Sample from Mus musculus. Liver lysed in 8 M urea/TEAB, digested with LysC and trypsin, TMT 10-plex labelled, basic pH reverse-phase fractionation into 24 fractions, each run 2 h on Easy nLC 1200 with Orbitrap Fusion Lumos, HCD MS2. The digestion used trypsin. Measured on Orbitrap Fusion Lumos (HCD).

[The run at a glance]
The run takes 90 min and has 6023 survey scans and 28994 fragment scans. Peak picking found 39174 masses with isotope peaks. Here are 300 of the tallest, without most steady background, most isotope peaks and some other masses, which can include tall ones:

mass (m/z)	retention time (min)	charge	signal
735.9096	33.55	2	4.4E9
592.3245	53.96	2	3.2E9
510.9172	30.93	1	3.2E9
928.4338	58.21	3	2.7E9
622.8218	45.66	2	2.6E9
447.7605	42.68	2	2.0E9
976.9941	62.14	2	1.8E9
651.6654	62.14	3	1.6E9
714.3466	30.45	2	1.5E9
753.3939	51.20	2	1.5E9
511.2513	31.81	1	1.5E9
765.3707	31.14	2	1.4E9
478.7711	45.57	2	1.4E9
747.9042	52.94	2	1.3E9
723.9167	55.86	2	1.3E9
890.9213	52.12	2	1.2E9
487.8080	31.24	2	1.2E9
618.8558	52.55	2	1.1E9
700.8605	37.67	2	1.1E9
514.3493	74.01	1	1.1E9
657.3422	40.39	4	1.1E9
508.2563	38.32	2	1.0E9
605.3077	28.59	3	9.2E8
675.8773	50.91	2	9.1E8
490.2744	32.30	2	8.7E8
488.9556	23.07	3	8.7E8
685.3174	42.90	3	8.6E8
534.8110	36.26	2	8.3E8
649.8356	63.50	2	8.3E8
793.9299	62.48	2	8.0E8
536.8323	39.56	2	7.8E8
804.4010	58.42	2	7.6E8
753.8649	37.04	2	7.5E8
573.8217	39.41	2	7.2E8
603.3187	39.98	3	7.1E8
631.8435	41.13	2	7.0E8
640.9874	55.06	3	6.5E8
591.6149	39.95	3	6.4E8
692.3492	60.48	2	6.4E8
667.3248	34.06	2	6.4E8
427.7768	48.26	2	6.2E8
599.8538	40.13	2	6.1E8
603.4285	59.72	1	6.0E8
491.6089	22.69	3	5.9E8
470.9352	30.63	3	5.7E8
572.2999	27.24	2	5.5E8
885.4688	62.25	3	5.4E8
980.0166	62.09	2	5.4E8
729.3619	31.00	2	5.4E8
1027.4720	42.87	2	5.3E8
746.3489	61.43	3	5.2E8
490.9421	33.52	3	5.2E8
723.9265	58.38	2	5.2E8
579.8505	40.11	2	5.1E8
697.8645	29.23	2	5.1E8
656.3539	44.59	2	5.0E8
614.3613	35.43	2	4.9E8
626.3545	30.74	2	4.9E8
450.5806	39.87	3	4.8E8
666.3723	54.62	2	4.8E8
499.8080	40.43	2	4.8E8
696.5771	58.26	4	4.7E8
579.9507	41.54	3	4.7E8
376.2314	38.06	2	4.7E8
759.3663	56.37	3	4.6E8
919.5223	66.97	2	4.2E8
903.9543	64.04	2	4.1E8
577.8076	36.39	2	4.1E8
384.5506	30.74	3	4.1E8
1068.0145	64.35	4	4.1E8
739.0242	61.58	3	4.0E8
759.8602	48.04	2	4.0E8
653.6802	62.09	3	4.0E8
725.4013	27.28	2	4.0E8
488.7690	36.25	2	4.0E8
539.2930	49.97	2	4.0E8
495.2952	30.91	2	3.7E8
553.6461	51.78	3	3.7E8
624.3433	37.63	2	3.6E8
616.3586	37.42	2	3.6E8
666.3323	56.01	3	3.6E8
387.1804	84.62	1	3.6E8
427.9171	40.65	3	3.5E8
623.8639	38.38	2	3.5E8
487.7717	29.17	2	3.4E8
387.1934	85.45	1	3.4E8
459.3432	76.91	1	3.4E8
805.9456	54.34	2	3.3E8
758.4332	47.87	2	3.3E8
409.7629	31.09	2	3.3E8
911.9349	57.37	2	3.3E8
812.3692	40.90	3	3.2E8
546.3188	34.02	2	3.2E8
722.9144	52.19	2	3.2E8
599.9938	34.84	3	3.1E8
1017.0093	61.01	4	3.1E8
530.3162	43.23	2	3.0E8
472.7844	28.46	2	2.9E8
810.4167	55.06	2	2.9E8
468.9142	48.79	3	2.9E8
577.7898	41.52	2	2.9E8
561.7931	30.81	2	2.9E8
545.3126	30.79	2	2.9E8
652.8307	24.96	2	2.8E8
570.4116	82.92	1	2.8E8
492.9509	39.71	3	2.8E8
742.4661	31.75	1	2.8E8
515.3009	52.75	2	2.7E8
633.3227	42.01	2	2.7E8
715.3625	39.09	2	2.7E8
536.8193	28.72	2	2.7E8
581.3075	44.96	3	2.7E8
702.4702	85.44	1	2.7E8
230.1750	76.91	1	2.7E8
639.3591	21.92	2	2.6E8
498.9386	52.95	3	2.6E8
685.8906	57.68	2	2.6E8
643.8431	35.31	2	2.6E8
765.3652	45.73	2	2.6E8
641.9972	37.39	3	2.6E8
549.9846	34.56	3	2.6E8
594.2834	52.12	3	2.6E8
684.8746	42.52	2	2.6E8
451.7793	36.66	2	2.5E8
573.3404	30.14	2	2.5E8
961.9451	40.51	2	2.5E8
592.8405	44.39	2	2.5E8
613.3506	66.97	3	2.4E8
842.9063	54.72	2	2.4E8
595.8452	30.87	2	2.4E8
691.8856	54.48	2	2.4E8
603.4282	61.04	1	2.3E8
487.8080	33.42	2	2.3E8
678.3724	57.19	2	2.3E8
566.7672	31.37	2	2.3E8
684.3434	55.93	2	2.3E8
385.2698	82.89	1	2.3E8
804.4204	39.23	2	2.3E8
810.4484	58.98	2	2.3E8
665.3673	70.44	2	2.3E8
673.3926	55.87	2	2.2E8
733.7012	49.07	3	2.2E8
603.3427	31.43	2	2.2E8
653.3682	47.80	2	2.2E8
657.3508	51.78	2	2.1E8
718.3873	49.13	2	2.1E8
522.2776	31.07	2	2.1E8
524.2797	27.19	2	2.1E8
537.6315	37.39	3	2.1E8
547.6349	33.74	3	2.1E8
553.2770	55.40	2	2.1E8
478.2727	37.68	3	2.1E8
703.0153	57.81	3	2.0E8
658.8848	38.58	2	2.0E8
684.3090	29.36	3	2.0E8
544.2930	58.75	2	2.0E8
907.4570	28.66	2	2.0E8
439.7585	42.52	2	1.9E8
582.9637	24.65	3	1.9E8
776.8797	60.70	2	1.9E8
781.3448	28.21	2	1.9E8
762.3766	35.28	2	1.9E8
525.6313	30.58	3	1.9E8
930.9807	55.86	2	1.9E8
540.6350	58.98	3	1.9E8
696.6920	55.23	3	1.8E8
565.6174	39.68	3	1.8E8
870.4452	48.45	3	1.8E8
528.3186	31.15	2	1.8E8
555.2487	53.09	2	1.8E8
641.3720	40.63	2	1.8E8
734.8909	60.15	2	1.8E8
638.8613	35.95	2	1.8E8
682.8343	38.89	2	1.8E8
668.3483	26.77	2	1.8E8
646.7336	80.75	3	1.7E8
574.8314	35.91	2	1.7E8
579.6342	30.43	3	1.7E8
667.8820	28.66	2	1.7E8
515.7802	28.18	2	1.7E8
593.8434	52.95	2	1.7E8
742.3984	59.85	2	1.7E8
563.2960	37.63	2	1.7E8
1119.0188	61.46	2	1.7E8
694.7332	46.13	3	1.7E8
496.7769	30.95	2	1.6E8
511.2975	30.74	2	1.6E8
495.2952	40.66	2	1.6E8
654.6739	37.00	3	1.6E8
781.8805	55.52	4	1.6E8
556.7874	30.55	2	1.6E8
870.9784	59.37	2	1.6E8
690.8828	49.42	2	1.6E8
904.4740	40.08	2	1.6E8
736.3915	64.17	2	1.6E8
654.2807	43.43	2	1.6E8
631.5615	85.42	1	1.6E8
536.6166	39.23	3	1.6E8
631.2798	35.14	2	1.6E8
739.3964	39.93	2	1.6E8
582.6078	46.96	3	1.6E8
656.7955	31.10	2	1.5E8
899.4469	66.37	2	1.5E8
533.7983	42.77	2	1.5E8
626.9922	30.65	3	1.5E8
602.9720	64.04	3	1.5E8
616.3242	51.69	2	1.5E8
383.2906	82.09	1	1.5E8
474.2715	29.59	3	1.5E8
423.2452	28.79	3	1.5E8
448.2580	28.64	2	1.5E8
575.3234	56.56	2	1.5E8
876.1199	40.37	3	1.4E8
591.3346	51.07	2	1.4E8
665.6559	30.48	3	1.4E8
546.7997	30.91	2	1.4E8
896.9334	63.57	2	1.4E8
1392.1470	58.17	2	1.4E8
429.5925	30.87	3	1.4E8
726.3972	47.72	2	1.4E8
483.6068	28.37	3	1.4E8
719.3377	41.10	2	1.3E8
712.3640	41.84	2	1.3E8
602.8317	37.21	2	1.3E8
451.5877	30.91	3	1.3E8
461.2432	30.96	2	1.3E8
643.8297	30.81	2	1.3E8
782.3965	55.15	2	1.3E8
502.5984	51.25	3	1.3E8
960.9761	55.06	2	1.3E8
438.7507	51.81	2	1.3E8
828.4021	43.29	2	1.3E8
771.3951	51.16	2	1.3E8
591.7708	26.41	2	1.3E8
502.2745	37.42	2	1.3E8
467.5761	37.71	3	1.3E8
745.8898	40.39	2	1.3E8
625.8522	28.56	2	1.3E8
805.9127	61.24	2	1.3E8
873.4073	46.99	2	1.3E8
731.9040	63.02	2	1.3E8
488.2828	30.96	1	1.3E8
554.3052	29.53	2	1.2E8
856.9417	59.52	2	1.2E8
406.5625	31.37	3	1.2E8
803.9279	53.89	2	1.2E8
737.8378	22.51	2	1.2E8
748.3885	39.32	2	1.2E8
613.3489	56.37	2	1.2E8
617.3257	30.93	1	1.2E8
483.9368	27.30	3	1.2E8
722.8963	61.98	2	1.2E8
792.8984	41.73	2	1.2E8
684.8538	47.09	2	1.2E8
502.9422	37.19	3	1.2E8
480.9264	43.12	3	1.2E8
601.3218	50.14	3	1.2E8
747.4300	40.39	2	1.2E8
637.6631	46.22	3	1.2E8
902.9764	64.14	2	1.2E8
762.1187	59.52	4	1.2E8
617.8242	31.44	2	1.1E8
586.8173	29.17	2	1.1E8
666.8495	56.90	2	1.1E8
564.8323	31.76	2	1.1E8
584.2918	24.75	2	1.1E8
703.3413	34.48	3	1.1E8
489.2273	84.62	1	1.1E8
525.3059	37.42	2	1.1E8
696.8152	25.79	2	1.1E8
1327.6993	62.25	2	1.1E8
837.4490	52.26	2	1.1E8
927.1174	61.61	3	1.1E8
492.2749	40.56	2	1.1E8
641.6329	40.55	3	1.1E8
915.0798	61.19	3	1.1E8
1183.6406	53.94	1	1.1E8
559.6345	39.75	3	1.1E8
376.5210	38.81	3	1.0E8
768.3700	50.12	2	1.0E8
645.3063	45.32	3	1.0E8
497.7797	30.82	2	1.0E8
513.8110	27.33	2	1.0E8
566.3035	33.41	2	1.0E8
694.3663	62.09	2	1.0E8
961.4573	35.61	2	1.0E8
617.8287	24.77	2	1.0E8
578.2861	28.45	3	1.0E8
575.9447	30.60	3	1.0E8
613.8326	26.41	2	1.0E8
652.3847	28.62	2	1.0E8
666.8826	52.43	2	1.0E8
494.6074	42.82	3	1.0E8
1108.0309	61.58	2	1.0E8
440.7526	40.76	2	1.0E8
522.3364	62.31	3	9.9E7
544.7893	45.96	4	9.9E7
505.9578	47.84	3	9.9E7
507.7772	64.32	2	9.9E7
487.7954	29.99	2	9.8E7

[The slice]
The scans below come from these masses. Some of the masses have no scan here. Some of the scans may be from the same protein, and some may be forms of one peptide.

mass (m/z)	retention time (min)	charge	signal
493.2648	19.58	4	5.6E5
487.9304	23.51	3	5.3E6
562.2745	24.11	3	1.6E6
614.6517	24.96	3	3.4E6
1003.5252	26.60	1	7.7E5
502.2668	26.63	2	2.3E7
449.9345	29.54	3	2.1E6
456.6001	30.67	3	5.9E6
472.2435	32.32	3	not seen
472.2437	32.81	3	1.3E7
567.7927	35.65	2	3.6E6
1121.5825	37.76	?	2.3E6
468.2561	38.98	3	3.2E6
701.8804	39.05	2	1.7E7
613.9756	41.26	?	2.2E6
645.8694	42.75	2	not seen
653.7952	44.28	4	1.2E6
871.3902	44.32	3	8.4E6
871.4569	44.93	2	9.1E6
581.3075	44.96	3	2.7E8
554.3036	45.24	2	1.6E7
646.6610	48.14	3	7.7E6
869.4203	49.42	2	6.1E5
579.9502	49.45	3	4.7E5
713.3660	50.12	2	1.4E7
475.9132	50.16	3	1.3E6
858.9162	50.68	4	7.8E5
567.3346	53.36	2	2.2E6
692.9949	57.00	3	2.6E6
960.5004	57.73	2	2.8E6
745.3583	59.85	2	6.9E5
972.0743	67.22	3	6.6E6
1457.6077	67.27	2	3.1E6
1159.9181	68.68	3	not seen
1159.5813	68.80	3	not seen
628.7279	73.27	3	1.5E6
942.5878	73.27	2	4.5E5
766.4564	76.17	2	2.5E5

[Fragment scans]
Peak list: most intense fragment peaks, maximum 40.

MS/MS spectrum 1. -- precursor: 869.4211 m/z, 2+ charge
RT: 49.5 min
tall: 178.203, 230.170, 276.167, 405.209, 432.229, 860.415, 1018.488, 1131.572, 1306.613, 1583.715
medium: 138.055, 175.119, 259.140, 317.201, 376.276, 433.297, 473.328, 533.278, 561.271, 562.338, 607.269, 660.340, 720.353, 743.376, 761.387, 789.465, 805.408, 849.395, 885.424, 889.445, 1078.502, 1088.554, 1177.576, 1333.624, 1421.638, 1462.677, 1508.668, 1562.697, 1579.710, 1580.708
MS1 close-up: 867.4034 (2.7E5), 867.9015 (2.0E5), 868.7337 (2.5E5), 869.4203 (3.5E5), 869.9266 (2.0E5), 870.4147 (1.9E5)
Marked peaks: 175.119 = y1 +R, 276.167 = y2 +T, 405.209 = y3 +E, 607.269 = y5 +SD, 720.353 = y6 +I, 849.395 = y7 +E, 1078.502 = y9 +TQ, 1177.576 = y10 +V, 1306.613 = y11 +E, 1421.638 = y12 +D, 317.201 = b1 +(+229.16)-S, 432.229 = b2 +D, 561.271 = b3 +E, 660.340 = b4 +V, 761.387 = b5 +T, 889.445 = b6 +Q, 1018.488 = b7 +E, 1131.572 = b8 +I, 1333.624 = b10 +SD, 1462.677 = b11 +E, 259.140 = y2-NH3, 743.376 = b5-H2O, 533.278 = a3, 860.415 = precursor-H2O++, 230.170 = whole tag
Top candidate: (+229.16)-SDEVTQEISDETR (confidence 99%)

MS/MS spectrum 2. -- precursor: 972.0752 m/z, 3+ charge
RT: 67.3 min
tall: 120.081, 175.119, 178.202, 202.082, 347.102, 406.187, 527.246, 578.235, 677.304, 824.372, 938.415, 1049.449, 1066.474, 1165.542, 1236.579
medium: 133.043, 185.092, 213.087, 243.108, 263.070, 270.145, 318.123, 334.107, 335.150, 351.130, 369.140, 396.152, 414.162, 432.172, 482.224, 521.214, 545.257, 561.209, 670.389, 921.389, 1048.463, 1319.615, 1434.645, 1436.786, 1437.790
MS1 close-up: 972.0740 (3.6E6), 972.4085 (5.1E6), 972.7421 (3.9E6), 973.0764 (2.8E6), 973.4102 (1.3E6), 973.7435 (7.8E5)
Marked peaks: 175.119 = y1 +R, 335.150 = y2 +C(+57.02), 406.187 = y3 +A, 521.214 = y4 +D, 578.235 = y5 +G, 677.304 = y6 +V, 824.372 = y7 +F, 938.415 = y8 +N, 1066.474 = y9 +Q, 1165.542 = y10 +V, 1236.579 = y11 +A, 432.172 = b4, 545.257 = b5 +I, 318.123 = y2-NH3, 561.209 = y5-NH3, 921.389 = y8-NH3, 1048.463 = y9-H2O, 1049.449 = y9-NH3, 1319.615 = y12-CH4SO, 1434.645 = y13-CH4SO, 213.087 = b2-H2O, 414.162 = b4-H2O, 527.246 = b5-H2O, 202.082 = int SN, 243.108 = int QN, 263.070 = int DM(+15.99), 334.107 = int ADM(+15.99), 347.102 = int C(+57.02)AD, 120.081 = F immonium, 133.043 = C(cam) immonium
Top candidate: ETSNIYDGSAFC(+57.02)ADM(+15.99)AVQNFVGDAC(+57.02)R (confidence 99%)

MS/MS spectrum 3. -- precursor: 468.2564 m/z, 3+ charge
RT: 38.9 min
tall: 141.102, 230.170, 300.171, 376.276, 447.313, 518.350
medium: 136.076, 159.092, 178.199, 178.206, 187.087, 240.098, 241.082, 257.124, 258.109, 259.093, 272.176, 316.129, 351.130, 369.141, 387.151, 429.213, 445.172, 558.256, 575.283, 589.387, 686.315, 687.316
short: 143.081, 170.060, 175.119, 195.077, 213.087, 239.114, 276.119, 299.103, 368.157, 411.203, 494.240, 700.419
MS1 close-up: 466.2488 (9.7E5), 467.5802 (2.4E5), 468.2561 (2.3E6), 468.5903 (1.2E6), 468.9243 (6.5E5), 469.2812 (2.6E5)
Marked peaks: 376.276 = y1 +K(+229.16), 447.313 = y2 +A, 518.350 = y3 +A, 589.387 = y4 +A, 300.171 = b2 +LW, 429.213 = b3 +E, 558.256 = b4 +E, 686.315 = b5 +Q, 700.419 = y5-NH3, 411.203 = b3-H2O, 272.176 = a2, 143.081 = int AA, 240.098 = int EQ-H2O, 241.082 = int EE-H2O, 257.124 = int QQ, 258.109 = int EQ, 259.093 = int EE, 316.129 = int WE, 369.141 = int EEQ-H2O, 387.151 = int EEQ, 445.172 = int WEE, 159.092 = W immonium, 230.170 = whole tag
Top candidate: LWEEQQAAAK(+229.16) (confidence 99%)

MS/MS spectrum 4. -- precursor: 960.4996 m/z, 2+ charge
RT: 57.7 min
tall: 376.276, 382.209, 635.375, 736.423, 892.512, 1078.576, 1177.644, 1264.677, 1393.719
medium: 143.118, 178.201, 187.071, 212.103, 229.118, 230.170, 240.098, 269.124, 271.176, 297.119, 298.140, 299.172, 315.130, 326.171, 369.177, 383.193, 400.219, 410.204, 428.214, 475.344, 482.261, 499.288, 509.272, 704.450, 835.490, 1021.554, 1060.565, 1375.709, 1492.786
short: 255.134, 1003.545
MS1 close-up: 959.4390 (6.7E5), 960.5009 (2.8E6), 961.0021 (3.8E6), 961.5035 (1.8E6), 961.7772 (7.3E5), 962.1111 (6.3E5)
Marked peaks: none
Top candidate: not identified

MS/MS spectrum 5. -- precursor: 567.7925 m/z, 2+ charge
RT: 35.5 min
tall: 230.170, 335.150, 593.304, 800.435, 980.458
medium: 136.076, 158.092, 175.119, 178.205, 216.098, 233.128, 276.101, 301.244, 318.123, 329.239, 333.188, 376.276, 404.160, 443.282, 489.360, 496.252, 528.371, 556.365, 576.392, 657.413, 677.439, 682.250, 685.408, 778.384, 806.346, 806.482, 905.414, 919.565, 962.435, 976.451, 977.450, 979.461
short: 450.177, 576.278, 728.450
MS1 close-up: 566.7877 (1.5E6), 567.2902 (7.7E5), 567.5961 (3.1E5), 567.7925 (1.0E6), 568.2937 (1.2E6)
Marked peaks: 175.119 = y1 +R, 335.150 = y2 +C(+57.02), 450.177 = y3 +D, 806.346 = y6 +NLE, 329.239 = b1 +(+229.16)-V, 443.282 = b2 +N, 556.365 = b3 +L, 685.408 = b4 +E, 800.435 = b5 +D, 158.092 = y1-NH3, 318.123 = y2-NH3, 301.244 = a1, 528.371 = a3, 657.413 = a4, 230.170 = whole tag
Top candidate: (+229.16)-VNLEDC(+57.02)R (confidence 99%)

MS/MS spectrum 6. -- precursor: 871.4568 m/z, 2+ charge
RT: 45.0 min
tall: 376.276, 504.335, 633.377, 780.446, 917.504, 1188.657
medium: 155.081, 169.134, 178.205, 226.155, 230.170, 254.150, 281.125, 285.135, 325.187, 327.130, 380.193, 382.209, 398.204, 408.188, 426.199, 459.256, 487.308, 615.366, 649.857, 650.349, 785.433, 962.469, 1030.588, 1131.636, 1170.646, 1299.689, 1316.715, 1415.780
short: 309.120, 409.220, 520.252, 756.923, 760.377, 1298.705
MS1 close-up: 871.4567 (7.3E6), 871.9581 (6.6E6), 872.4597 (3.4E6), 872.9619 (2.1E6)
Marked peaks: 376.276 = y1 +K(+229.16), 504.335 = y2 +Q, 633.377 = y3 +E, 780.446 = y4 +F, 917.504 = y5 +H, 1030.588 = y6 +I, 1131.636 = y7 +T, 1188.657 = y8 +G, 1316.715 = y9 +Q, 1415.780 = y10 +V, 756.923 = y11++ +P, 785.433 = y12++ +G, 327.130 = b4, 426.199 = b5 +V, 962.469 = b10, 487.308 = y2-NH3, 615.366 = y3-H2O, 1170.646 = y8-H2O, 1298.705 = y9-H2O, 1299.689 = y9-NH3, 649.857 = y9-H2O++, 650.349 = y9-NH3++, 309.120 = b4-H2O, 408.188 = b5-H2O, 398.204 = a5, 155.081 = int GP, 254.150 = int GPV, 285.135 = int HF, 325.187 = int PVQ, 382.209 = int GPVQ, 409.220 = int GTIH, 230.170 = whole tag
Top candidate: GDGPVQGTIHFEQK(+229.16) (confidence 99%)

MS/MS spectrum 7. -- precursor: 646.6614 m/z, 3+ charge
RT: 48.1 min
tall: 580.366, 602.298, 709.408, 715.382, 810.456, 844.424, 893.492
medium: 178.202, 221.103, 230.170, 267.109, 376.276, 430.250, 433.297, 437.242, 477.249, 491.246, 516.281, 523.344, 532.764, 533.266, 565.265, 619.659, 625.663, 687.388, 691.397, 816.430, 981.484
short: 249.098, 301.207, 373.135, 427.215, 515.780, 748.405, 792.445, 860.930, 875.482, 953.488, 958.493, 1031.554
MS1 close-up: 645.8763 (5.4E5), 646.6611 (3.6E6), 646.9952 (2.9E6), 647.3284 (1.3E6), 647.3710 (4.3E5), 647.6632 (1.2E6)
Marked peaks: 376.276 = y1 +K(+229.16), 523.344 = y2 +F, 580.366 = y3 +G, 709.408 = y4 +E, 810.456 = y5 +T, 301.207 = b1 +(+229.16)-A, 430.250 = b2 +E, 602.298 = b4 +GD, 715.382 = b5 +I, 844.424 = b6 +E, 981.484 = b7 +H, 491.246 = b7++, 691.397 = y4-H2O, 792.445 = y5-H2O, 893.492 = y6-CH4SO, 687.388 = a5, 816.430 = a6, 953.488 = a7, 249.098 = int EH-H2O, 267.109 = int EH, 230.170 = whole tag
Top candidate: (+229.16)-AEGDIEHM(+15.99)TEGFK(+229.16) (confidence 99%)

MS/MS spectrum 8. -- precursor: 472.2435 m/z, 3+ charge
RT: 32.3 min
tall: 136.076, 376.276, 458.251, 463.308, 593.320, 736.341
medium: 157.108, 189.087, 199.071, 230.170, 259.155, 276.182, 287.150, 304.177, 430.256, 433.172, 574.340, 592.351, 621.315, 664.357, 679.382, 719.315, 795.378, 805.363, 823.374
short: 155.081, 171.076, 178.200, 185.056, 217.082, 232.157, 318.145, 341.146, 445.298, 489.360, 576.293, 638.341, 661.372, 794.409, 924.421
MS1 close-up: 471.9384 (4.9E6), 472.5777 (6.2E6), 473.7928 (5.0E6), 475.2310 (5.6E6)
Marked peaks: 376.276 = y1 +K(+229.16), 463.308 = y2 +S, 232.157 = y2++, 592.351 = y3 +E, 679.382 = y4 +S, 794.409 = y5 +D, 304.177 = b2 +RF, 458.251 = b4 +PG, 621.315 = b5 +Y, 736.341 = b6 +D, 823.374 = b7 +S, 445.298 = y2-H2O, 574.340 = y3-H2O, 661.372 = y4-H2O, 287.150 = b2-NH3, 719.315 = b6-NH3, 805.363 = b7-H2O, 276.182 = a2, 430.256 = a4, 593.320 = a5, 795.378 = a7, 155.081 = int PG, 189.087 = int SE-CO, 199.071 = int SE-H2O, 217.082 = int SE, 318.145 = int PGY, 433.172 = int PGYD, 136.076 = Y immonium, 230.170 = whole tag
Top candidate: RFPGYDSESK(+229.16) (confidence 99%)

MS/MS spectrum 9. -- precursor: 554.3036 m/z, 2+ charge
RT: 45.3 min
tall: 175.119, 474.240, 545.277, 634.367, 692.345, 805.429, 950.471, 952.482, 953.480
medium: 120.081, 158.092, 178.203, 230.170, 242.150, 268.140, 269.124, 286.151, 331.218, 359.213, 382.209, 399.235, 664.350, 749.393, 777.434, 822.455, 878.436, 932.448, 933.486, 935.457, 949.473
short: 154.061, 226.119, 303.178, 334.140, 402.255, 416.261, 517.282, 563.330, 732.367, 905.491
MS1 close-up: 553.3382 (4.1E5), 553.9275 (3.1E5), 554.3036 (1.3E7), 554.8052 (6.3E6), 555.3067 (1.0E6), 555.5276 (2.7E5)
Marked peaks: 175.119 = y1 +R, 303.178 = y2 +Q, 416.261 = y3 +L, 563.330 = y4 +F, 634.367 = y5 +A, 749.393 = y6 +D, 359.213 = b1 +(+229.16)-E, 474.240 = b2 +D, 545.277 = b3 +A, 692.345 = b4 +F, 805.429 = b5 +L, 933.486 = b6 +Q, 158.092 = y1-NH3, 286.151 = y2-NH3, 399.235 = y3-NH3, 732.367 = y6-NH3, 331.218 = a1, 517.282 = a3, 664.350 = a4, 777.434 = a5, 905.491 = a6, 242.150 = int LQ, 334.140 = int DAF, 120.081 = F immonium, 230.170 = whole tag
Top candidate: (+229.16)-EDAFLQR (confidence 99%)

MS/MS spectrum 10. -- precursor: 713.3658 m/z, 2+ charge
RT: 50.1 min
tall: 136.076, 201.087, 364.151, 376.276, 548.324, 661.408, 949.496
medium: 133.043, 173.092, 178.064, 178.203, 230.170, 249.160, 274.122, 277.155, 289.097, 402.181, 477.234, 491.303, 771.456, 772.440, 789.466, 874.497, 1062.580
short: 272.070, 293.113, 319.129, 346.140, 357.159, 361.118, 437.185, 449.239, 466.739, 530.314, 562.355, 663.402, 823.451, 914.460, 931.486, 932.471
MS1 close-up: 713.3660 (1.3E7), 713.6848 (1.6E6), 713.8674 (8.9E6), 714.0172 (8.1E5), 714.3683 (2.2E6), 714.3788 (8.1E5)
Marked peaks: 376.276 = y1 +K(+229.16), 491.303 = y2 +D, 548.324 = y3 +G, 661.408 = y4 +I, 789.466 = y5 +Q, 949.496 = y6 +C(+57.02), 1062.580 = y7 +L, 201.087 = b2 +AE, 364.151 = b3 +Y, 477.234 = b4 +L, 530.314 = y3-H2O, 771.456 = y5-H2O, 772.440 = y5-NH3, 931.486 = y6-H2O, 932.471 = y6-NH3, 466.739 = y6-NH3++, 346.140 = b3-H2O, 173.092 = a2, 449.239 = a4, 249.160 = int YL-CO, 274.122 = int LC(+57.02), 277.155 = int YL, 289.097 = int C(+57.02)Q, 293.113 = int EY, 402.181 = int LC(+57.02)Q, 437.185 = int YLC(+57.02), 133.043 = C(cam) immonium, 136.076 = Y immonium, 230.170 = whole tag
Top candidate: AEYLC(+57.02)QIGDK(+229.16) (confidence 99%)

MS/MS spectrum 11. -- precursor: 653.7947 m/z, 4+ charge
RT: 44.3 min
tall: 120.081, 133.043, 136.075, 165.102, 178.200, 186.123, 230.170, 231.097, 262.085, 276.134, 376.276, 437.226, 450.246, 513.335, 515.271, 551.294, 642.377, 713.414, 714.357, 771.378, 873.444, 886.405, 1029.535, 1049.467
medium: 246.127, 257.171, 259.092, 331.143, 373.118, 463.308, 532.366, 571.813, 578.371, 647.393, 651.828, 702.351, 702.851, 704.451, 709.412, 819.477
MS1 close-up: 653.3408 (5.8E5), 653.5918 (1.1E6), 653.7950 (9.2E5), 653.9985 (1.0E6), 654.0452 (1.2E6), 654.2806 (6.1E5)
Marked peaks: 376.276 = y1 +K(+229.16), 513.335 = y2 +H, 257.171 = y2++, 642.377 = y3 +E, 713.414 = y4 +A, 873.444 = y5 +C(+57.02), 437.226 = y5++, 1029.535 = y7 +GV, 515.271 = y7++, 571.813 = y8++ +L, 651.828 = y9++ +C(+57.02), 702.351 = y10++ +T, 276.134 = b2 +FQ, 231.097 = int ET, 262.085 = int TC(+57.02), 331.143 = int C(+57.02)LG, 120.081 = F immonium, 133.043 = C(cam) immonium, 230.170 = whole tag, 702.851 = y10++ iso1
Top candidate: FQGPTC(+57.02)ETC(+57.02)QTC(+57.02)LGVC(+57.02)AEHK(+229.16) (confidence 99%)

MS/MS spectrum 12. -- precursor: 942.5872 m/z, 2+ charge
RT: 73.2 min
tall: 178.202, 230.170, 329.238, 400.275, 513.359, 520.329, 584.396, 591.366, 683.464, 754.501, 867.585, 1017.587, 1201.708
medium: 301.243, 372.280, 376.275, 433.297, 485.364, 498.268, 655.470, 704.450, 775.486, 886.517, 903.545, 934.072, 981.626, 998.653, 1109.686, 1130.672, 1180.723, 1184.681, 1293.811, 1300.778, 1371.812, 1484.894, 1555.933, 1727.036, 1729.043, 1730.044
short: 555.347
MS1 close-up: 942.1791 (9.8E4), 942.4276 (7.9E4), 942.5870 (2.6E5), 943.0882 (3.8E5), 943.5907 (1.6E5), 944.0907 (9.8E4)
Marked peaks: 376.275 = y1 +K(+229.16), 433.297 = y2 +G, 520.329 = y3 +S, 591.366 = y4 +A, 704.450 = y5 +I, 775.486 = y6 +A, 903.545 = y7 +Q, 1017.587 = y8 +N, 1130.672 = y9 +I, 1201.708 = y10 +A, 1300.778 = y11 +V, 1371.812 = y12 +A, 1484.894 = y13 +I, 1555.933 = y14 +A, 329.238 = b1 +(+229.16)-V, 400.275 = b2 +A, 513.359 = b3 +I, 584.396 = b4 +A, 683.464 = b5 +V, 754.501 = b6 +A, 867.585 = b7 +I, 981.626 = b8 +N, 1109.686 = b9 +Q, 1180.723 = b10 +A, 1293.811 = b11 +I, 886.517 = y7-NH3, 1184.681 = y10-NH3, 301.243 = a1, 372.280 = a2, 485.364 = a3, 655.470 = a5, 934.072 = precursor-NH3++, 230.170 = whole tag
Top candidate: (+229.16)-VAIAVAINQAIASGK(+229.16) (confidence 99%)

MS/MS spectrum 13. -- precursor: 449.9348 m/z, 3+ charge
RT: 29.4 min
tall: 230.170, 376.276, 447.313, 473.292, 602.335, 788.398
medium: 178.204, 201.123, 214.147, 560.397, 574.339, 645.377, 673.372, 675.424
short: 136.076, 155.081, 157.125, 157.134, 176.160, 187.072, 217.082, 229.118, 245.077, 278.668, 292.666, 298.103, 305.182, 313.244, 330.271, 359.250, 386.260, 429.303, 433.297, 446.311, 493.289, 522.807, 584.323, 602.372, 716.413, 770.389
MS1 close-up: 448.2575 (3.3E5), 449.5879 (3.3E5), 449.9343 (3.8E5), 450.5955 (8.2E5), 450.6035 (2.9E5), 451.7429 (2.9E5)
Marked peaks: 376.276 = y1 +K(+229.16), 447.313 = y2 +A, 560.397 = y3 +L, 675.424 = y4 +D, 473.292 = b2 +K(+229.16)D, 602.335 = b3 +E, 673.372 = b4 +A, 788.398 = b5 +D, 359.250 = y1-NH3, 429.303 = y2-H2O, 584.323 = b3-H2O, 292.666 = b3-H2O++, 770.389 = b5-H2O, 330.271 = a1, 574.339 = a3, 645.377 = a4, 187.072 = int AD, 201.123 = int DL-CO, 217.082 = int DE-CO, 229.118 = int DL, 245.077 = int DE, 230.170 = whole tag
Top candidate: K(+229.16)DEADLAK(+229.16) (confidence 95%)

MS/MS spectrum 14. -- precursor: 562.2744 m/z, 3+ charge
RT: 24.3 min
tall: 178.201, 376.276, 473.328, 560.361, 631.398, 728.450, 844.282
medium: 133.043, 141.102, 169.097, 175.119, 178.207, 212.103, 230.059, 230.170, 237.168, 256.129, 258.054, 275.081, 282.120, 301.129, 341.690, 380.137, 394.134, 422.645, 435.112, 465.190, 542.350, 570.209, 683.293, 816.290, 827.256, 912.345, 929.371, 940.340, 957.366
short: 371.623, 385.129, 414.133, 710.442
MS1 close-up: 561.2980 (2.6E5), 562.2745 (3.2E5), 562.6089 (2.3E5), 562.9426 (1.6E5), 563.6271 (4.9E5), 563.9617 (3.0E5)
Marked peaks: 376.276 = y1 +K(+229.16), 473.328 = y2 +P, 237.168 = y2++, 560.361 = y3 +S, 631.398 = y4 +A, 728.450 = y5 +P, 275.081 = b2 +C(+57.02)N, 435.112 = b3 +C(+57.02), 394.134 = b6++ +QSH, 844.282 = b7 +G, 422.645 = b7++, 957.366 = b8 +I, 542.350 = y3-H2O, 710.442 = y5-H2O, 258.054 = b2-NH3, 385.129 = b6-H2O++, 827.256 = b7-NH3, 414.133 = b7-NH3++, 940.340 = b8-NH3, 133.043 = a1, 816.290 = a7, 929.371 = a8, 141.102 = int PA-CO, 169.097 = int PA, 256.129 = int PAS, 282.120 = int SHG, 230.170 = whole tag
Top candidate: C(+57.02)NC(+57.02)QSHGIPASPK(+229.16) (confidence 99%)

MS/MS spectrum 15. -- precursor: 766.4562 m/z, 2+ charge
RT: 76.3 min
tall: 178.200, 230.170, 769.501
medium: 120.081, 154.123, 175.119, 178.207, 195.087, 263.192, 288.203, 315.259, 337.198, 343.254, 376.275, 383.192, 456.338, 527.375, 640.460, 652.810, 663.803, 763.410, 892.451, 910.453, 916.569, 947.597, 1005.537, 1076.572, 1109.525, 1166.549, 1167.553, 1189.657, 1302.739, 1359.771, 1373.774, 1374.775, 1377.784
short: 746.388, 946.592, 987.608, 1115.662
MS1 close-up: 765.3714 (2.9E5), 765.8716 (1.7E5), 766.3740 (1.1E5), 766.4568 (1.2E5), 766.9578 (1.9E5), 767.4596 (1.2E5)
Marked peaks: 175.119 = y1 +R, 288.203 = y2 +L, 763.410 = y6, 892.451 = y7 +E, 1005.537 = y8 +L, 1076.572 = y9 +A, 1189.657 = y10 +L, 343.254 = b1 +(+229.16)-L, 456.338 = b2 +L, 527.375 = b3 +A, 640.460 = b4 +L, 769.501 = b5 +E, 916.569 = b6 +F, 987.608 = b7 +A, 1115.662 = b8 +Q, 746.388 = y6-NH3, 315.259 = a1, 120.081 = F immonium, 230.170 = whole tag
Top candidate: (+229.16)-LLALEFAQELR (confidence 99%)

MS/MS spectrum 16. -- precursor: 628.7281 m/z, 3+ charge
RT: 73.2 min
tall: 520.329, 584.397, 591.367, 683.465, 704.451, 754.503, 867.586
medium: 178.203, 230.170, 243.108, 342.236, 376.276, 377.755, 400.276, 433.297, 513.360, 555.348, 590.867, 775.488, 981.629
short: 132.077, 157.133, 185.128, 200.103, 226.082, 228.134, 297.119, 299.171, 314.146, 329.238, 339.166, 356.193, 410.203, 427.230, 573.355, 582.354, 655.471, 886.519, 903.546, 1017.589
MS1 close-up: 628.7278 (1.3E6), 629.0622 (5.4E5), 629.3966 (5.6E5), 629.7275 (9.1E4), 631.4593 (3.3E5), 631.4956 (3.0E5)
The same neutral mass as scan 12, in a different charge state and at about the same time. Shared peaks include that scan's y1, y2, y3, y4, y5, y6, y7 and y8.
Marked peaks: 376.276 = y1 +K(+229.16), 433.297 = y2 +G, 520.329 = y3 +S, 591.367 = y4 +A, 704.451 = y5 +I, 775.488 = y6 +A, 903.546 = y7 +Q, 1017.589 = y8 +N, 329.238 = b1 +(+229.16)-V, 400.276 = b2 +A, 513.360 = b3 +I, 584.397 = b4 +A, 683.465 = b5 +V, 754.503 = b6 +A, 867.586 = b7 +I, 981.629 = b8 +N, 573.355 = y4-H2O, 886.519 = y7-NH3, 655.471 = a5, 157.133 = int AI-CO, 185.128 = int AI, 200.103 = int QA, 228.134 = int IN, 243.108 = int NQ, 299.171 = int AIN, 314.146 = int NQA, 356.193 = int INQ, 427.230 = int AINQ, 230.170 = whole tag
Top candidate: (+229.16)-VAIAVAINQAIASGK(+229.16) (confidence 99%)

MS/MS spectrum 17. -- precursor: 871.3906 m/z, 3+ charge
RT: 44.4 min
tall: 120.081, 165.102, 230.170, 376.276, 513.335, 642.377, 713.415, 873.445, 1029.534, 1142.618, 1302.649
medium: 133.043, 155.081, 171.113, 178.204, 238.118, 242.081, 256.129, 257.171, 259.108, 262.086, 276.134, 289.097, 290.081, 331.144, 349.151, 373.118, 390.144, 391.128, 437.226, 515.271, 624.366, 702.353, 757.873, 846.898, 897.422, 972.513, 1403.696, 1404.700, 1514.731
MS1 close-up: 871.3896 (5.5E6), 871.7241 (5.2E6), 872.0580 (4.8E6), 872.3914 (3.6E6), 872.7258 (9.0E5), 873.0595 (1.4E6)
Same neutral mass as scan 11, in a different charge state and at about the same time. Shared peaks include that scan's y2++, y3, y4, y5, y5++, y7, y7++ and y10++.
Marked peaks: 376.276 = y1 +K(+229.16), 513.335 = y2 +H, 257.171 = y2++, 642.377 = y3 +E, 713.415 = y4 +A, 873.445 = y5 +C(+57.02), 437.226 = y5++, 972.513 = y6 +V, 1029.534 = y7 +G, 515.271 = y7++, 1142.618 = y8 +L, 1302.649 = y9 +C(+57.02), 1403.696 = y10 +T, 702.353 = y10++, 276.134 = b2 +FQ, 624.366 = y3-H2O, 1514.731 = y11-NH3, 757.873 = y11-NH3++, 259.108 = b2-NH3, 155.081 = int GP, 171.113 = int LG, 238.118 = int GPT-H2O, 256.129 = int GPT, 262.086 = int TC(+57.02), 289.097 = int C(+57.02)Q, 290.081 = int C(+57.02)E, 331.144 = int C(+57.02)LG, 373.118 = int TC(+57.02)E-H2O, 390.144 = int TC(+57.02)Q, 391.128 = int TC(+57.02)E, 120.081 = F immonium, 133.043 = C(cam) immonium, 230.170 = whole tag, 1404.700 = y10 iso1
Top candidate: FQGPTC(+57.02)ETC(+57.02)QTC(+57.02)LGVC(+57.02)AEHK(+229.16) (confidence 99%)

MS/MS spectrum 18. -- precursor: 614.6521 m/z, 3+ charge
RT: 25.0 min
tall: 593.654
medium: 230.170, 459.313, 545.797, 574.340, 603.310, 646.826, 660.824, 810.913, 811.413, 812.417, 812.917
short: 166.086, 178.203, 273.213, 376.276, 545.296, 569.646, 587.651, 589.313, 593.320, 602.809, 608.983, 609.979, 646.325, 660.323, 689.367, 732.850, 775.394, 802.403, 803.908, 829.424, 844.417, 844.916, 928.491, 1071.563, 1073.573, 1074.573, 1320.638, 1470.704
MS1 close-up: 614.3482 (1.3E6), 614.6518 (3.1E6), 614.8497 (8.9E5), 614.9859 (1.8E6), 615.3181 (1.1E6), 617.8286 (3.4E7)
Marked peaks: 376.276 = y1 +K(+229.16), 545.296 = b5++, 602.809 = b6++ +D, 660.323 = b7++ +D, 459.313 = y2-CH4SO, 574.340 = y3-CH4SO, 689.367 = y4-CH4SO, 1071.563 = b5-H2O, 593.320 = precursor-CH4SO+++, 608.983 = precursor-NH3+++, 230.170 = whole tag, 545.797 = b5++ iso1, 603.310 = b6++ iso1
Top candidate: (+229.16)-K(+229.16)EEEDDDM(+15.99)K(+229.16) (confidence 90%)

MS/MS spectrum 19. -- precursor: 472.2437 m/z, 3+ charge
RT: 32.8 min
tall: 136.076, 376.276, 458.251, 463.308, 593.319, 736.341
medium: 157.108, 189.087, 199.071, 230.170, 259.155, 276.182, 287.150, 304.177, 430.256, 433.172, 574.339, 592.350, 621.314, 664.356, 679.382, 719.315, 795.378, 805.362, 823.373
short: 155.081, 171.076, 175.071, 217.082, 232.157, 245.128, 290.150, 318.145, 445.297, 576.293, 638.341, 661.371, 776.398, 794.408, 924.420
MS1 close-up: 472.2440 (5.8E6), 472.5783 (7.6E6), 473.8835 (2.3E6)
Same precursor as scan 8 and at about the same time. Recurring here: scan 8's b6, b7, y1, y2, y2++, y3, y4 and y5.
Marked peaks: 376.276 = y1 +K(+229.16), 463.308 = y2 +S, 232.157 = y2++, 592.350 = y3 +E, 679.382 = y4 +S, 794.408 = y5 +D, 304.177 = b2 +RF, 458.251 = b4 +PG, 621.314 = b5 +Y, 736.341 = b6 +D, 823.373 = b7 +S, 445.297 = y2-H2O, 574.339 = y3-H2O, 661.371 = y4-H2O, 776.398 = y5-H2O, 287.150 = b2-NH3, 719.315 = b6-NH3, 805.362 = b7-H2O, 276.182 = a2, 430.256 = a4, 593.319 = a5, 795.378 = a7, 155.081 = int PG, 189.087 = int SE-CO, 199.071 = int SE-H2O, 217.082 = int SE, 245.128 = int FP, 318.145 = int PGY, 433.172 = int PGYD, 136.076 = Y immonium, 230.170 = whole tag
Top candidate: RFPGYDSESK(+229.16) (confidence 99%)

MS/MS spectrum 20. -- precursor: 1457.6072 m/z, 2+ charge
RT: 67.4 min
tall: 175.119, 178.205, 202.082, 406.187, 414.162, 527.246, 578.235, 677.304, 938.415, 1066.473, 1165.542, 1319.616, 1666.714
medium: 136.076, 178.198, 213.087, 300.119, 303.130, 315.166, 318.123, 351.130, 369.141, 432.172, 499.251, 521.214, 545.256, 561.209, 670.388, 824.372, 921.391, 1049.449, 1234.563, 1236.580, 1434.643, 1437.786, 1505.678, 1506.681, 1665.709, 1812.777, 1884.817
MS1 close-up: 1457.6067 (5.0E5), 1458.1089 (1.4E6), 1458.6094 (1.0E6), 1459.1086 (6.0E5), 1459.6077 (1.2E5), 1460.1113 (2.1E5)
The same neutral mass as scan 2, at another charge and at about the same time. Recurring here: that scan's y4, y5, y6, y7, y8, y9, y10 and y11.
Marked peaks: 175.119 = y1 +R, 406.187 = y3 +AC(+57.02), 521.214 = y4 +D, 578.235 = y5 +G, 677.304 = y6 +V, 824.372 = y7 +F, 938.415 = y8 +N, 1066.473 = y9 +Q, 1165.542 = y10 +V, 1236.580 = y11 +A, 432.172 = b4, 545.256 = b5 +I, 561.209 = y5-NH3, 921.391 = y8-NH3, 1049.449 = y9-NH3, 1319.616 = y12-CH4SO, 1434.643 = y13-CH4SO, 1505.678 = y14-CH4SO, 1665.709 = y15-CH4SO, 1812.777 = y16-CH4SO, 213.087 = b2-H2O, 300.119 = b3-H2O, 414.162 = b4-H2O, 527.246 = b5-H2O, 202.082 = int SN, 303.130 = int TSN, 315.166 = int SNI, 136.076 = Y immonium, 1506.681 = y14-CH4SO iso1, 1666.714 = y15-CH4SO iso1
Top candidate: ETSNIYDGSAFC(+57.02)ADM(+15.99)AVQNFVGDAC(+57.02)R (confidence 99%)

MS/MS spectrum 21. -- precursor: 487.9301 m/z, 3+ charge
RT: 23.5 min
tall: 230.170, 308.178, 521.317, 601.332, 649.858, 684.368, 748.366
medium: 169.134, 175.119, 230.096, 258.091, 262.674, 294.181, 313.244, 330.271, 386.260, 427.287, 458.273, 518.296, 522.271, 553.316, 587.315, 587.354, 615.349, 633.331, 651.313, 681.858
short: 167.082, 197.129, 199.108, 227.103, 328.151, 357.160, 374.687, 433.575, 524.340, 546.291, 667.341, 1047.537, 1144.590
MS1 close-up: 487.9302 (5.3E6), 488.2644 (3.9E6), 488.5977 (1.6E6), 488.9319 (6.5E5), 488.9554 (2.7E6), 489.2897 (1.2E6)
Marked peaks: 175.119 = y1 +R, 522.271 = y4 +TVM(+15.99), 651.313 = y5 +E, 748.366 = y6 +P, 374.687 = y6++, 553.316 = y7++ +K(+229.16), 633.331 = y8++ +C(+57.02), 681.858 = y9++ +P, 197.129 = b2 +VP, 357.160 = b3 +C(+57.02), 458.273 = y4-CH4SO, 587.315 = y5-CH4SO, 684.368 = y6-CH4SO, 521.317 = y7-CH4SO++, 601.332 = y8-CH4SO++, 649.858 = y9-CH4SO++, 169.134 = a2, 230.170 = whole tag
Top candidate: VPC(+57.02)K(+229.16)PETVM(+15.99)R (confidence 99%)

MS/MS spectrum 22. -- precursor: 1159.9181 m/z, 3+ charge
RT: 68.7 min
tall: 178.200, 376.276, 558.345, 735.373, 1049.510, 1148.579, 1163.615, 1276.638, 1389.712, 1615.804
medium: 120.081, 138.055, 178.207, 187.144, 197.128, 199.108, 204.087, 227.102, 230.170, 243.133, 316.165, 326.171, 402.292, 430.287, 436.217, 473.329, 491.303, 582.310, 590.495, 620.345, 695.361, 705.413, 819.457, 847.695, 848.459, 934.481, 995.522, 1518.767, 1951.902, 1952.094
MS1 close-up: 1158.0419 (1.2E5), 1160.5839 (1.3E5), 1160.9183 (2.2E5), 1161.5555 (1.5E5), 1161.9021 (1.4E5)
Marked peaks: 376.276 = y1 +K(+229.16), 491.303 = y2 +D, 620.345 = y3 +E, 735.373 = y4 +D, 848.459 = y5 +I, 995.522 = y6 +F, 1163.615 = y8 +PA, 582.310 = y8++, 695.361 = y10++ +PE, 1615.804 = y12 +PE, 430.287 = b2 +(+229.16)-TV, 558.345 = b3 +Q, 705.413 = b4 +F, 819.457 = b5 +N, 934.481 = b6 +D, 1049.510 = b7 +D, 1148.579 = b8 +V, 1276.638 = b9 +Q, 1389.712 = b10 +I, 1518.767 = b11 +E, 402.292 = a2, 199.108 = int EP-CO, 227.102 = int EP, 243.133 = int IE, 316.165 = int PAF, 120.081 = F immonium, 230.170 = whole tag
Top candidate: (+229.16)-TVQFNDDVQIETIEPEPEPAFIDEDK(+229.16) isolated at M+1 (confidence 99%)

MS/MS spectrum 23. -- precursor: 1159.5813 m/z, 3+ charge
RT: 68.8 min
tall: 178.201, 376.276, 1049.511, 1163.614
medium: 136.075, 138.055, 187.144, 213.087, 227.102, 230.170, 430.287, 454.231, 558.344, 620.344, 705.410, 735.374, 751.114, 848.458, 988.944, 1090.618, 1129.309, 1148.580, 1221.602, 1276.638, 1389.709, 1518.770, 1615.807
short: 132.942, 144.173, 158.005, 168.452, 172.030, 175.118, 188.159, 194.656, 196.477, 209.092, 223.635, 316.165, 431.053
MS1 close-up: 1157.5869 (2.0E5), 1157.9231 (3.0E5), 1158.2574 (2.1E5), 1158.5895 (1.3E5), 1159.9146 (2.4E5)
Marked peaks: 376.276 = y1 +K(+229.16), 620.344 = y3 +ED, 735.374 = y4 +D, 848.458 = y5 +I, 1163.614 = y8 +PAF, 1615.807 = y12, 430.287 = b2 +(+229.16)-TV, 558.344 = b3 +Q, 705.410 = b4 +F, 1049.511 = b7 +NDD, 1148.580 = b8 +V, 1276.638 = b9 +Q, 1518.770 = b11 +IE, 209.092 = int EP-H2O, 227.102 = int EP, 316.165 = int PAF, 230.170 = whole tag
Top candidate: (+229.16)-TVQFNDDVQIETIEPEPEPAFIDEDK(+229.16) (confidence 99%)

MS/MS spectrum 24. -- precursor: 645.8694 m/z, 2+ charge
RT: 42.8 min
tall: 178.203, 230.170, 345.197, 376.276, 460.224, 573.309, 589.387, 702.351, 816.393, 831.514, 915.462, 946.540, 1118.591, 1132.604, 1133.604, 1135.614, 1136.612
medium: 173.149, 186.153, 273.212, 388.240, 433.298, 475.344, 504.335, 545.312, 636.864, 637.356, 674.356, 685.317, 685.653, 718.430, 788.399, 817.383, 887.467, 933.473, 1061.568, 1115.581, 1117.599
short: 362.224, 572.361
Marked peaks: 376.276 = y1 +K(+229.16), 475.344 = y2 +V, 589.387 = y3 +N, 718.430 = y4 +E, 831.514 = y5 +L, 946.540 = y6 +D, 345.197 = b1 +(+229.16)-D, 460.224 = b2 +D, 573.309 = b3 +L, 702.351 = b4 +E, 816.393 = b5 +N, 915.462 = b6 +V, 572.361 = y3-NH3, 545.312 = a3, 674.356 = a4, 788.399 = a5, 887.467 = a6, 636.864 = precursor-H2O++, 637.356 = precursor-NH3++, 230.170 = whole tag
Top candidate: (+229.16)-DDLENVK(+229.16) (confidence 99%)

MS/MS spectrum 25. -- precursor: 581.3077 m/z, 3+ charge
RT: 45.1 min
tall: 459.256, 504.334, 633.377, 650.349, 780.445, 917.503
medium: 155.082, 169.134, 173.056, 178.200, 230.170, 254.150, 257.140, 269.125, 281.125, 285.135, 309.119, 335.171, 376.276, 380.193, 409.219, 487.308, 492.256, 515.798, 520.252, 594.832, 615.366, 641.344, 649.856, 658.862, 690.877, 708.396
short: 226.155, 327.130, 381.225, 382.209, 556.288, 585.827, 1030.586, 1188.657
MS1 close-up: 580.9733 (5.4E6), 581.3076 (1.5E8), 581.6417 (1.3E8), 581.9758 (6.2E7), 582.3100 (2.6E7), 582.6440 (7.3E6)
The same neutral mass as scan 6, in a different charge state and at about the same time. Shared peaks include scan 6's b4, y1, y2, y3, y4, y5, y6 and y8.
Marked peaks: 376.276 = y1 +K(+229.16), 504.334 = y2 +Q, 633.377 = y3 +E, 780.445 = y4 +F, 917.503 = y5 +H, 459.256 = y5++, 1030.586 = y6 +I, 515.798 = y6++, 1188.657 = y8 +GT, 594.832 = y8++, 658.862 = y9++ +Q, 708.396 = y10++ +V, 173.056 = b2 +GD, 327.130 = b4 +GP, 487.308 = y2-NH3, 615.366 = y3-H2O, 382.209 = y4-NH3++, 585.827 = y8-H2O++, 649.856 = y9-H2O++, 650.349 = y9-NH3++, 309.119 = b4-H2O, 155.082 = int GP, 254.150 = int GPV, 257.140 = int HF-CO, 285.135 = int HF, 409.219 = int GTIH, 230.170 = whole tag
Top candidate: GDGPVQGTIHFEQK(+229.16) (confidence 99%)

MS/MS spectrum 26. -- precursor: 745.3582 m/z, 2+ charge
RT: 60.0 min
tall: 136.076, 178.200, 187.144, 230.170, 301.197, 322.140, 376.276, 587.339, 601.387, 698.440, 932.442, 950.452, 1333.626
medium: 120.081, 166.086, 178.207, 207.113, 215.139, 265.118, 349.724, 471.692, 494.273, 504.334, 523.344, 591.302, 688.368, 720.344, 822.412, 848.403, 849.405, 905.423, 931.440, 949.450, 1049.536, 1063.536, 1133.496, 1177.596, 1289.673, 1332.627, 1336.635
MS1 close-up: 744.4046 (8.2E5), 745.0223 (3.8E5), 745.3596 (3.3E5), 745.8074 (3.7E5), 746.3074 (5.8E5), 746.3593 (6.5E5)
Marked peaks: 591.302 = b3 +(+229.16)-MTE, 720.344 = b4 +E, 848.403 = b5 +Q, 949.450 = b6 +T, 265.118 = y2-CH4SO, 931.440 = b6-H2O, 932.442 = b6-NH3, 136.076 = Y immonium, 230.170 = whole tag, 849.405 = b5 iso1
Top candidate: (+229.16)-MTEEQTLVM(+15.99)Y (confidence 45%)

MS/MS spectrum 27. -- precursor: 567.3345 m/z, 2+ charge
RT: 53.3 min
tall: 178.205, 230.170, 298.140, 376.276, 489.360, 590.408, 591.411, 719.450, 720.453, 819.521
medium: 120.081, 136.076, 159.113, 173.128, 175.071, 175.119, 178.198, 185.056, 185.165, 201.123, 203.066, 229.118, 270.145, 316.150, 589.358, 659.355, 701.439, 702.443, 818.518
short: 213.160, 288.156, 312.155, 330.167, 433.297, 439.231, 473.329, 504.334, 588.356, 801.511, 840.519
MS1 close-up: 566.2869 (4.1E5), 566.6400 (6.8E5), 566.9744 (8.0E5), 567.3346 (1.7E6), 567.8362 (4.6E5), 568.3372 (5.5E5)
Marked peaks: 376.276 = y1 +K(+229.16), 489.360 = y2 +L, 590.408 = y3 +T, 719.450 = y4 +E, 818.518 = y5 +V, 203.066 = b2 +DS, 316.150 = b3 +I, 701.439 = y4-H2O, 185.056 = b2-H2O, 298.140 = b3-H2O, 175.071 = a2, 288.156 = a3, 173.128 = int SI-CO, 185.165 = int IV-CO, 201.123 = int SI, 213.160 = int IV, 229.118 = int VE, 312.155 = int VET-H2O, 330.167 = int VET, 230.170 = whole tag
Top candidate: DSIVETLK(+229.16) (confidence 99%)

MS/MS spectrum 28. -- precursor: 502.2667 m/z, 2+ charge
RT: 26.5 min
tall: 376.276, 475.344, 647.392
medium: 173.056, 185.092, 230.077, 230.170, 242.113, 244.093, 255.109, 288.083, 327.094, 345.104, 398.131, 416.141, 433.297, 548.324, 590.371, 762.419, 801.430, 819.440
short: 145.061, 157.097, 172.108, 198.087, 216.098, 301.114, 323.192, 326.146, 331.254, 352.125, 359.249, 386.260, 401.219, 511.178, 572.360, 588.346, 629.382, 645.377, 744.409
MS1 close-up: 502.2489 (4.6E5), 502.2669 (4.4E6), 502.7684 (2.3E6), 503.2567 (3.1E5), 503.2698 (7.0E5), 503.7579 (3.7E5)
Marked peaks: 376.276 = y1 +K(+229.16), 475.344 = y2 +V, 590.371 = y3 +D, 647.392 = y4 +G, 762.419 = y5 +D, 819.440 = y6 +G, 185.092 = b2 +(+42.01)-AA, 242.113 = b3 +G, 359.249 = y1-NH3, 572.360 = y3-H2O, 629.382 = y4-H2O, 744.409 = y5-H2O, 801.430 = y6-H2O, 401.219 = y6-H2O++, 511.178 = b6-H2O, 157.097 = a2, 145.061 = int GD-CO, 173.056 = int GD, 230.077 = int GDG, 244.093 = int AGD, 288.083 = int DGD, 301.114 = int AGDG, 345.104 = int GDGD, 230.170 = whole tag
Top candidate: (+42.01)-AAGDGDVK(+229.16) (confidence 99%)

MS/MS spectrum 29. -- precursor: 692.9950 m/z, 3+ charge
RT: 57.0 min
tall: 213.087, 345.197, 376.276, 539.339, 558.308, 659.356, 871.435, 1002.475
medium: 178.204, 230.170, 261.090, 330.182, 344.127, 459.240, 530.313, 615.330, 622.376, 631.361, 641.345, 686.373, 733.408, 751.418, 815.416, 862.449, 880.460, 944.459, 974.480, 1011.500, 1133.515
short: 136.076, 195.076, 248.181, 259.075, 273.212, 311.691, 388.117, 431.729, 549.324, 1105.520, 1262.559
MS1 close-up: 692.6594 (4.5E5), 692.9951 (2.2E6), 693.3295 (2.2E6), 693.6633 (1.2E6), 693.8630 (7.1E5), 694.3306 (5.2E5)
Marked peaks: 376.276 = y1 +K(+229.16), 539.339 = y2 +Y, 686.373 = y3 +M(+15.99), 815.416 = y4 +E, 944.459 = y5 +E, 345.197 = b1 +(+229.16)-N(+0.98), 459.240 = b2 +N, 558.308 = b3 +V, 659.356 = b4 +T, 871.435 = b6 +PD, 1002.475 = b7 +M, 1133.515 = b8 +M, 1262.559 = b9 +E, 622.376 = y3-CH4SO, 751.418 = y4-CH4SO, 880.460 = y5-CH4SO, 1011.500 = y6-CH4SO, 641.345 = b4-H2O, 530.313 = a3, 631.361 = a4, 974.480 = a7, 1105.520 = a8, 213.087 = int PD, 261.090 = int ME, 344.127 = int PDM, 136.076 = Y immonium, 230.170 = whole tag
Top candidate: (+229.16)-N(+0.98)NVTPDMMEEM(+15.99)YK(+229.16) (confidence 98%)

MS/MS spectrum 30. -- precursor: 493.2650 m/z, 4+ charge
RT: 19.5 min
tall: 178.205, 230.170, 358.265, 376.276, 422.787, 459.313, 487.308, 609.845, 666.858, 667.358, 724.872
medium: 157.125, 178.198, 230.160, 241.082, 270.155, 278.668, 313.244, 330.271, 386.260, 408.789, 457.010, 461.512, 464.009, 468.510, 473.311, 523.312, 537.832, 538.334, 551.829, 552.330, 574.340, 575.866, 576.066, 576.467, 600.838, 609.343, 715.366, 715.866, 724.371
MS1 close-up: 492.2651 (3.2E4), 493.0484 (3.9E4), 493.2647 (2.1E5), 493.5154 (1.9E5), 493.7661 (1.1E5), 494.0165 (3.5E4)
Against scan 18, this peptide measures about 128.10 Da heavier. Shared peaks include that scan's y1. Moved by the same mass, divided by the ion's charge: scan 18's b5++ to 609.343 (b6++ here), b6++ to 666.858 (b7++ here), b7++ to 724.371 (b8++ here).
Marked peaks: 376.276 = y1 +K(+229.16), 523.312 = y2 +M(+15.99), 358.265 = b1 +(+229.16)-K, 422.787 = b3++ +K(+229.16)E, 487.308 = b4++ +E, 551.829 = b5++ +E, 609.343 = b6++ +D, 666.858 = b7++ +D, 724.371 = b8++ +D, 459.313 = y2-CH4SO, 574.340 = y3-CH4SO, 715.366 = b8-H2O++, 330.271 = a1, 230.170 = whole tag, 552.330 = b5++ iso1, 667.358 = b7++ iso1
Top candidate: (+229.16)-KK(+229.16)EEEDDDM(+15.99)K(+229.16) (confidence 90%); alternatively K(+229.16)K(+229.16)EEEDDDM(+15.99)K(+229.16) (confidence 5%)
Localization is not certain.

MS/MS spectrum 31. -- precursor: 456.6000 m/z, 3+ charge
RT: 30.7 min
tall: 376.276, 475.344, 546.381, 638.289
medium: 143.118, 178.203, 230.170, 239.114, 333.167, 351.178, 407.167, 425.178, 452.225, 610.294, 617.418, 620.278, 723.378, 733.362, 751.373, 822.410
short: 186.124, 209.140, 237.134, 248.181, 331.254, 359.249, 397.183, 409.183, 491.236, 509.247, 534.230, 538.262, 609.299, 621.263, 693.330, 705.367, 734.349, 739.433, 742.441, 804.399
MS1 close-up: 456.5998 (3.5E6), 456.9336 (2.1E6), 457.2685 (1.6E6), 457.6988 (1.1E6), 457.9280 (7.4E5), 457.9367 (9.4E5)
Marked peaks: 376.276 = y1 +K(+229.16), 475.344 = y2 +V, 546.381 = y3 +A, 617.418 = y4 +A, 351.178 = b3 +NVH, 452.225 = b4 +T, 509.247 = b5 +G, 638.289 = b6 +E, 751.373 = b7 +L, 822.410 = b8 +A, 359.249 = y1-NH3, 333.167 = b3-H2O, 491.236 = b5-H2O, 620.278 = b6-H2O, 621.263 = b6-NH3, 733.362 = b7-H2O, 734.349 = b7-NH3, 804.399 = b8-H2O, 186.124 = a2, 610.294 = a6, 723.378 = a7, 209.140 = int VH-CO, 237.134 = int VH, 239.114 = int HT, 425.178 = int HTGE, 230.170 = whole tag
Top candidate: NVHTGELAAVK(+229.16) (confidence 99%)

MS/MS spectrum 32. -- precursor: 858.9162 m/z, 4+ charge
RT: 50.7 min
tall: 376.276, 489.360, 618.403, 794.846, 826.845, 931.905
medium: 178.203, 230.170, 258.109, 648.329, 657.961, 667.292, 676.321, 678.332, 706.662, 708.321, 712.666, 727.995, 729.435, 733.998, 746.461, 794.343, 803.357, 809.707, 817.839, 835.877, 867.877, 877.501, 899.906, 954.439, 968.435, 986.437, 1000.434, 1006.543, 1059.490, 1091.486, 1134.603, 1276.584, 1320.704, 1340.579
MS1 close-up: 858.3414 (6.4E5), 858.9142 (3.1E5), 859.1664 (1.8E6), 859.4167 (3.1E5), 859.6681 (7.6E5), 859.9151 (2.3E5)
Marked peaks: 376.276 = y1 +K(+229.16), 489.360 = y2 +L, 618.403 = y3 +E, 746.461 = y4 +Q, 877.501 = y5 +M, 1006.543 = y6 +E, 1134.603 = y7 +Q, 1320.704 = y9 +SV, 678.332 = b4, 1340.579 = b11, 803.357 = b13++ +HQ, 867.877 = b14++ +E, 931.905 = b15++ +Q, 1000.434 = b16++ +H, 667.292 = b16+++, 733.998 = b18+++ +IS, 809.707 = b20+++ +VQ, 729.435 = y4-NH3, 1276.584 = b11-CH4SO, 794.343 = b13-H2O++, 794.846 = b13-NH3++, 1091.486 = b18-H2O++, 258.109 = int QE, 230.170 = whole tag
Top candidate: (+229.16)-AM(+15.99)ETSTQSSGDHQEQHISVQEMQELK(+229.16) (confidence 99%)

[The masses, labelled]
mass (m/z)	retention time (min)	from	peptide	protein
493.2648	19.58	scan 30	(+229.16)-KK(+229.16)EEEDDDM(+15.99)K(+229.16) (site uncertain)	Chmp4b
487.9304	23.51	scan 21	VPC(+57.02)K(+229.16)PETVM(+15.99)R	Lactb
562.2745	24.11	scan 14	C(+57.02)NC(+57.02)QSHGIPASPK(+229.16)	Itgb1
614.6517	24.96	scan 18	(+229.16)-K(+229.16)EEEDDDM(+15.99)K(+229.16)	Chmp4b
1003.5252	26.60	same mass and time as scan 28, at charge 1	(+42.01)-AAGDGDVK(+229.16)	Pgrmc2
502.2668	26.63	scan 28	(+42.01)-AAGDGDVK(+229.16)	Pgrmc2
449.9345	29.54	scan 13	K(+229.16)DEADLAK(+229.16)	Dhx29
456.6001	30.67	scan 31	NVHTGELAAVK(+229.16)	Map4k5
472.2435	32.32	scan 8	RFPGYDSESK(+229.16)	Rpl5
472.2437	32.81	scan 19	RFPGYDSESK(+229.16)	Rpl5
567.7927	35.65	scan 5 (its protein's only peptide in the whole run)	(+229.16)-VNLEDC(+57.02)R	Ifi35 (rests on one peptide)
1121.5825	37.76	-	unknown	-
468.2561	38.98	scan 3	LWEEQQAAAK(+229.16)	Prkcsh
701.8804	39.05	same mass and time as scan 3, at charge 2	LWEEQQAAAK(+229.16)	Prkcsh
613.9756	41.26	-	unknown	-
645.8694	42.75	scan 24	(+229.16)-DDLENVK(+229.16)	Itgb1
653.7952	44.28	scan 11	FQGPTC(+57.02)ETC(+57.02)QTC(+57.02)LGVC(+57.02)AEHK(+229.16)	Itgb1
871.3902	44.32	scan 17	FQGPTC(+57.02)ETC(+57.02)QTC(+57.02)LGVC(+57.02)AEHK(+229.16)	Itgb1
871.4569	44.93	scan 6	GDGPVQGTIHFEQK(+229.16)	Sod1
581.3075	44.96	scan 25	GDGPVQGTIHFEQK(+229.16)	Sod1
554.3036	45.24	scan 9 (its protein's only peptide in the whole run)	(+229.16)-EDAFLQR	Egfr (rests on one peptide)
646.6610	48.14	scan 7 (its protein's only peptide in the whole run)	(+229.16)-AEGDIEHM(+15.99)TEGFK(+229.16)	Atxn10 (rests on one peptide)
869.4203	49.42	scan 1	(+229.16)-SDEVTQEISDETR	Map4k5
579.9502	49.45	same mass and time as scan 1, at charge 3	(+229.16)-SDEVTQEISDETR	Map4k5
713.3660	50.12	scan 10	AEYLC(+57.02)QIGDK(+229.16)	Psmd6
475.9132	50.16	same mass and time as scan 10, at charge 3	AEYLC(+57.02)QIGDK(+229.16)	Psmd6
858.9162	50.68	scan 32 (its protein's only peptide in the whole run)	(+229.16)-AM(+15.99)ETSTQSSGDHQEQHISVQEMQELK(+229.16)	Tpr (rests on one peptide)
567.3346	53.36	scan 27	DSIVETLK(+229.16)	Dhx29
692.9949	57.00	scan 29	(+229.16)-N(+0.98)NVTPDMMEEM(+15.99)YK(+229.16)	Rpl5
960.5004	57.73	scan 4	unknown	-
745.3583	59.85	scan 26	(+229.16)-MTEEQTLVM(+15.99)Y (only a guess)	Uroc1, if the peptide is right
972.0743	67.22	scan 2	ETSNIYDGSAFC(+57.02)ADM(+15.99)AVQNFVGDAC(+57.02)R	Uroc1
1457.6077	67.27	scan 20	ETSNIYDGSAFC(+57.02)ADM(+15.99)AVQNFVGDAC(+57.02)R	Uroc1
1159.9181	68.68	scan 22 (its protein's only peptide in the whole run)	(+229.16)-TVQFNDDVQIETIEPEPEPAFIDEDK(+229.16) isolated at M+1	Stam (rests on one peptide)
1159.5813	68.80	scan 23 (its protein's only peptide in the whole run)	(+229.16)-TVQFNDDVQIETIEPEPEPAFIDEDK(+229.16)	Stam (rests on one peptide)
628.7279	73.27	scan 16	(+229.16)-VAIAVAINQAIASGK(+229.16)	Uroc1
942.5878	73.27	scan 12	(+229.16)-VAIAVAINQAIASGK(+229.16)	Uroc1
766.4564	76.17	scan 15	(+229.16)-LLALEFAQELR	Uroc1

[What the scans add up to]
- Scans 1 and 31: 2 peptides of Mitogen-activated protein kinase kinase kinase kinase 5 (Map4k5, Q8BPM2). These scans cover residues 39-49 and 798-810 of its 847 residues.
- Scans 2, 12, 15, 16 and 20: 3 peptides of Urocanate hydratase (Uroc1, Q8VC12). These scans cover residues 59-69, 520-534 and 557-582 of its 676 residues. Scan 26 may belong here too.
- Scans 8, 19 and 29: 2 peptides of Large ribosomal subunit protein uL18 (Rpl5, P47962). These scans cover residues 179-188 and 229-241 of its 297 residues.
- Scans 11, 14, 17 and 24: 3 peptides of Integrin beta-1 (Itgb1, P09055). These scans cover residues 157-163, 464-476 and 625-644 of its 798 residues.
- Scans 13 and 27: 2 peptides of ATP-dependent RNA helicase DHX29 (Dhx29, Q6PGC1). These scans cover residues 578-585 and 1117-1124 of its 1365 residues.
- Scans 18 and 30: 2 peptides of Charged multivesicular body protein 4b (Chmp4b, Q9D8B3). These scans cover residues 206-215 of its 224 residues.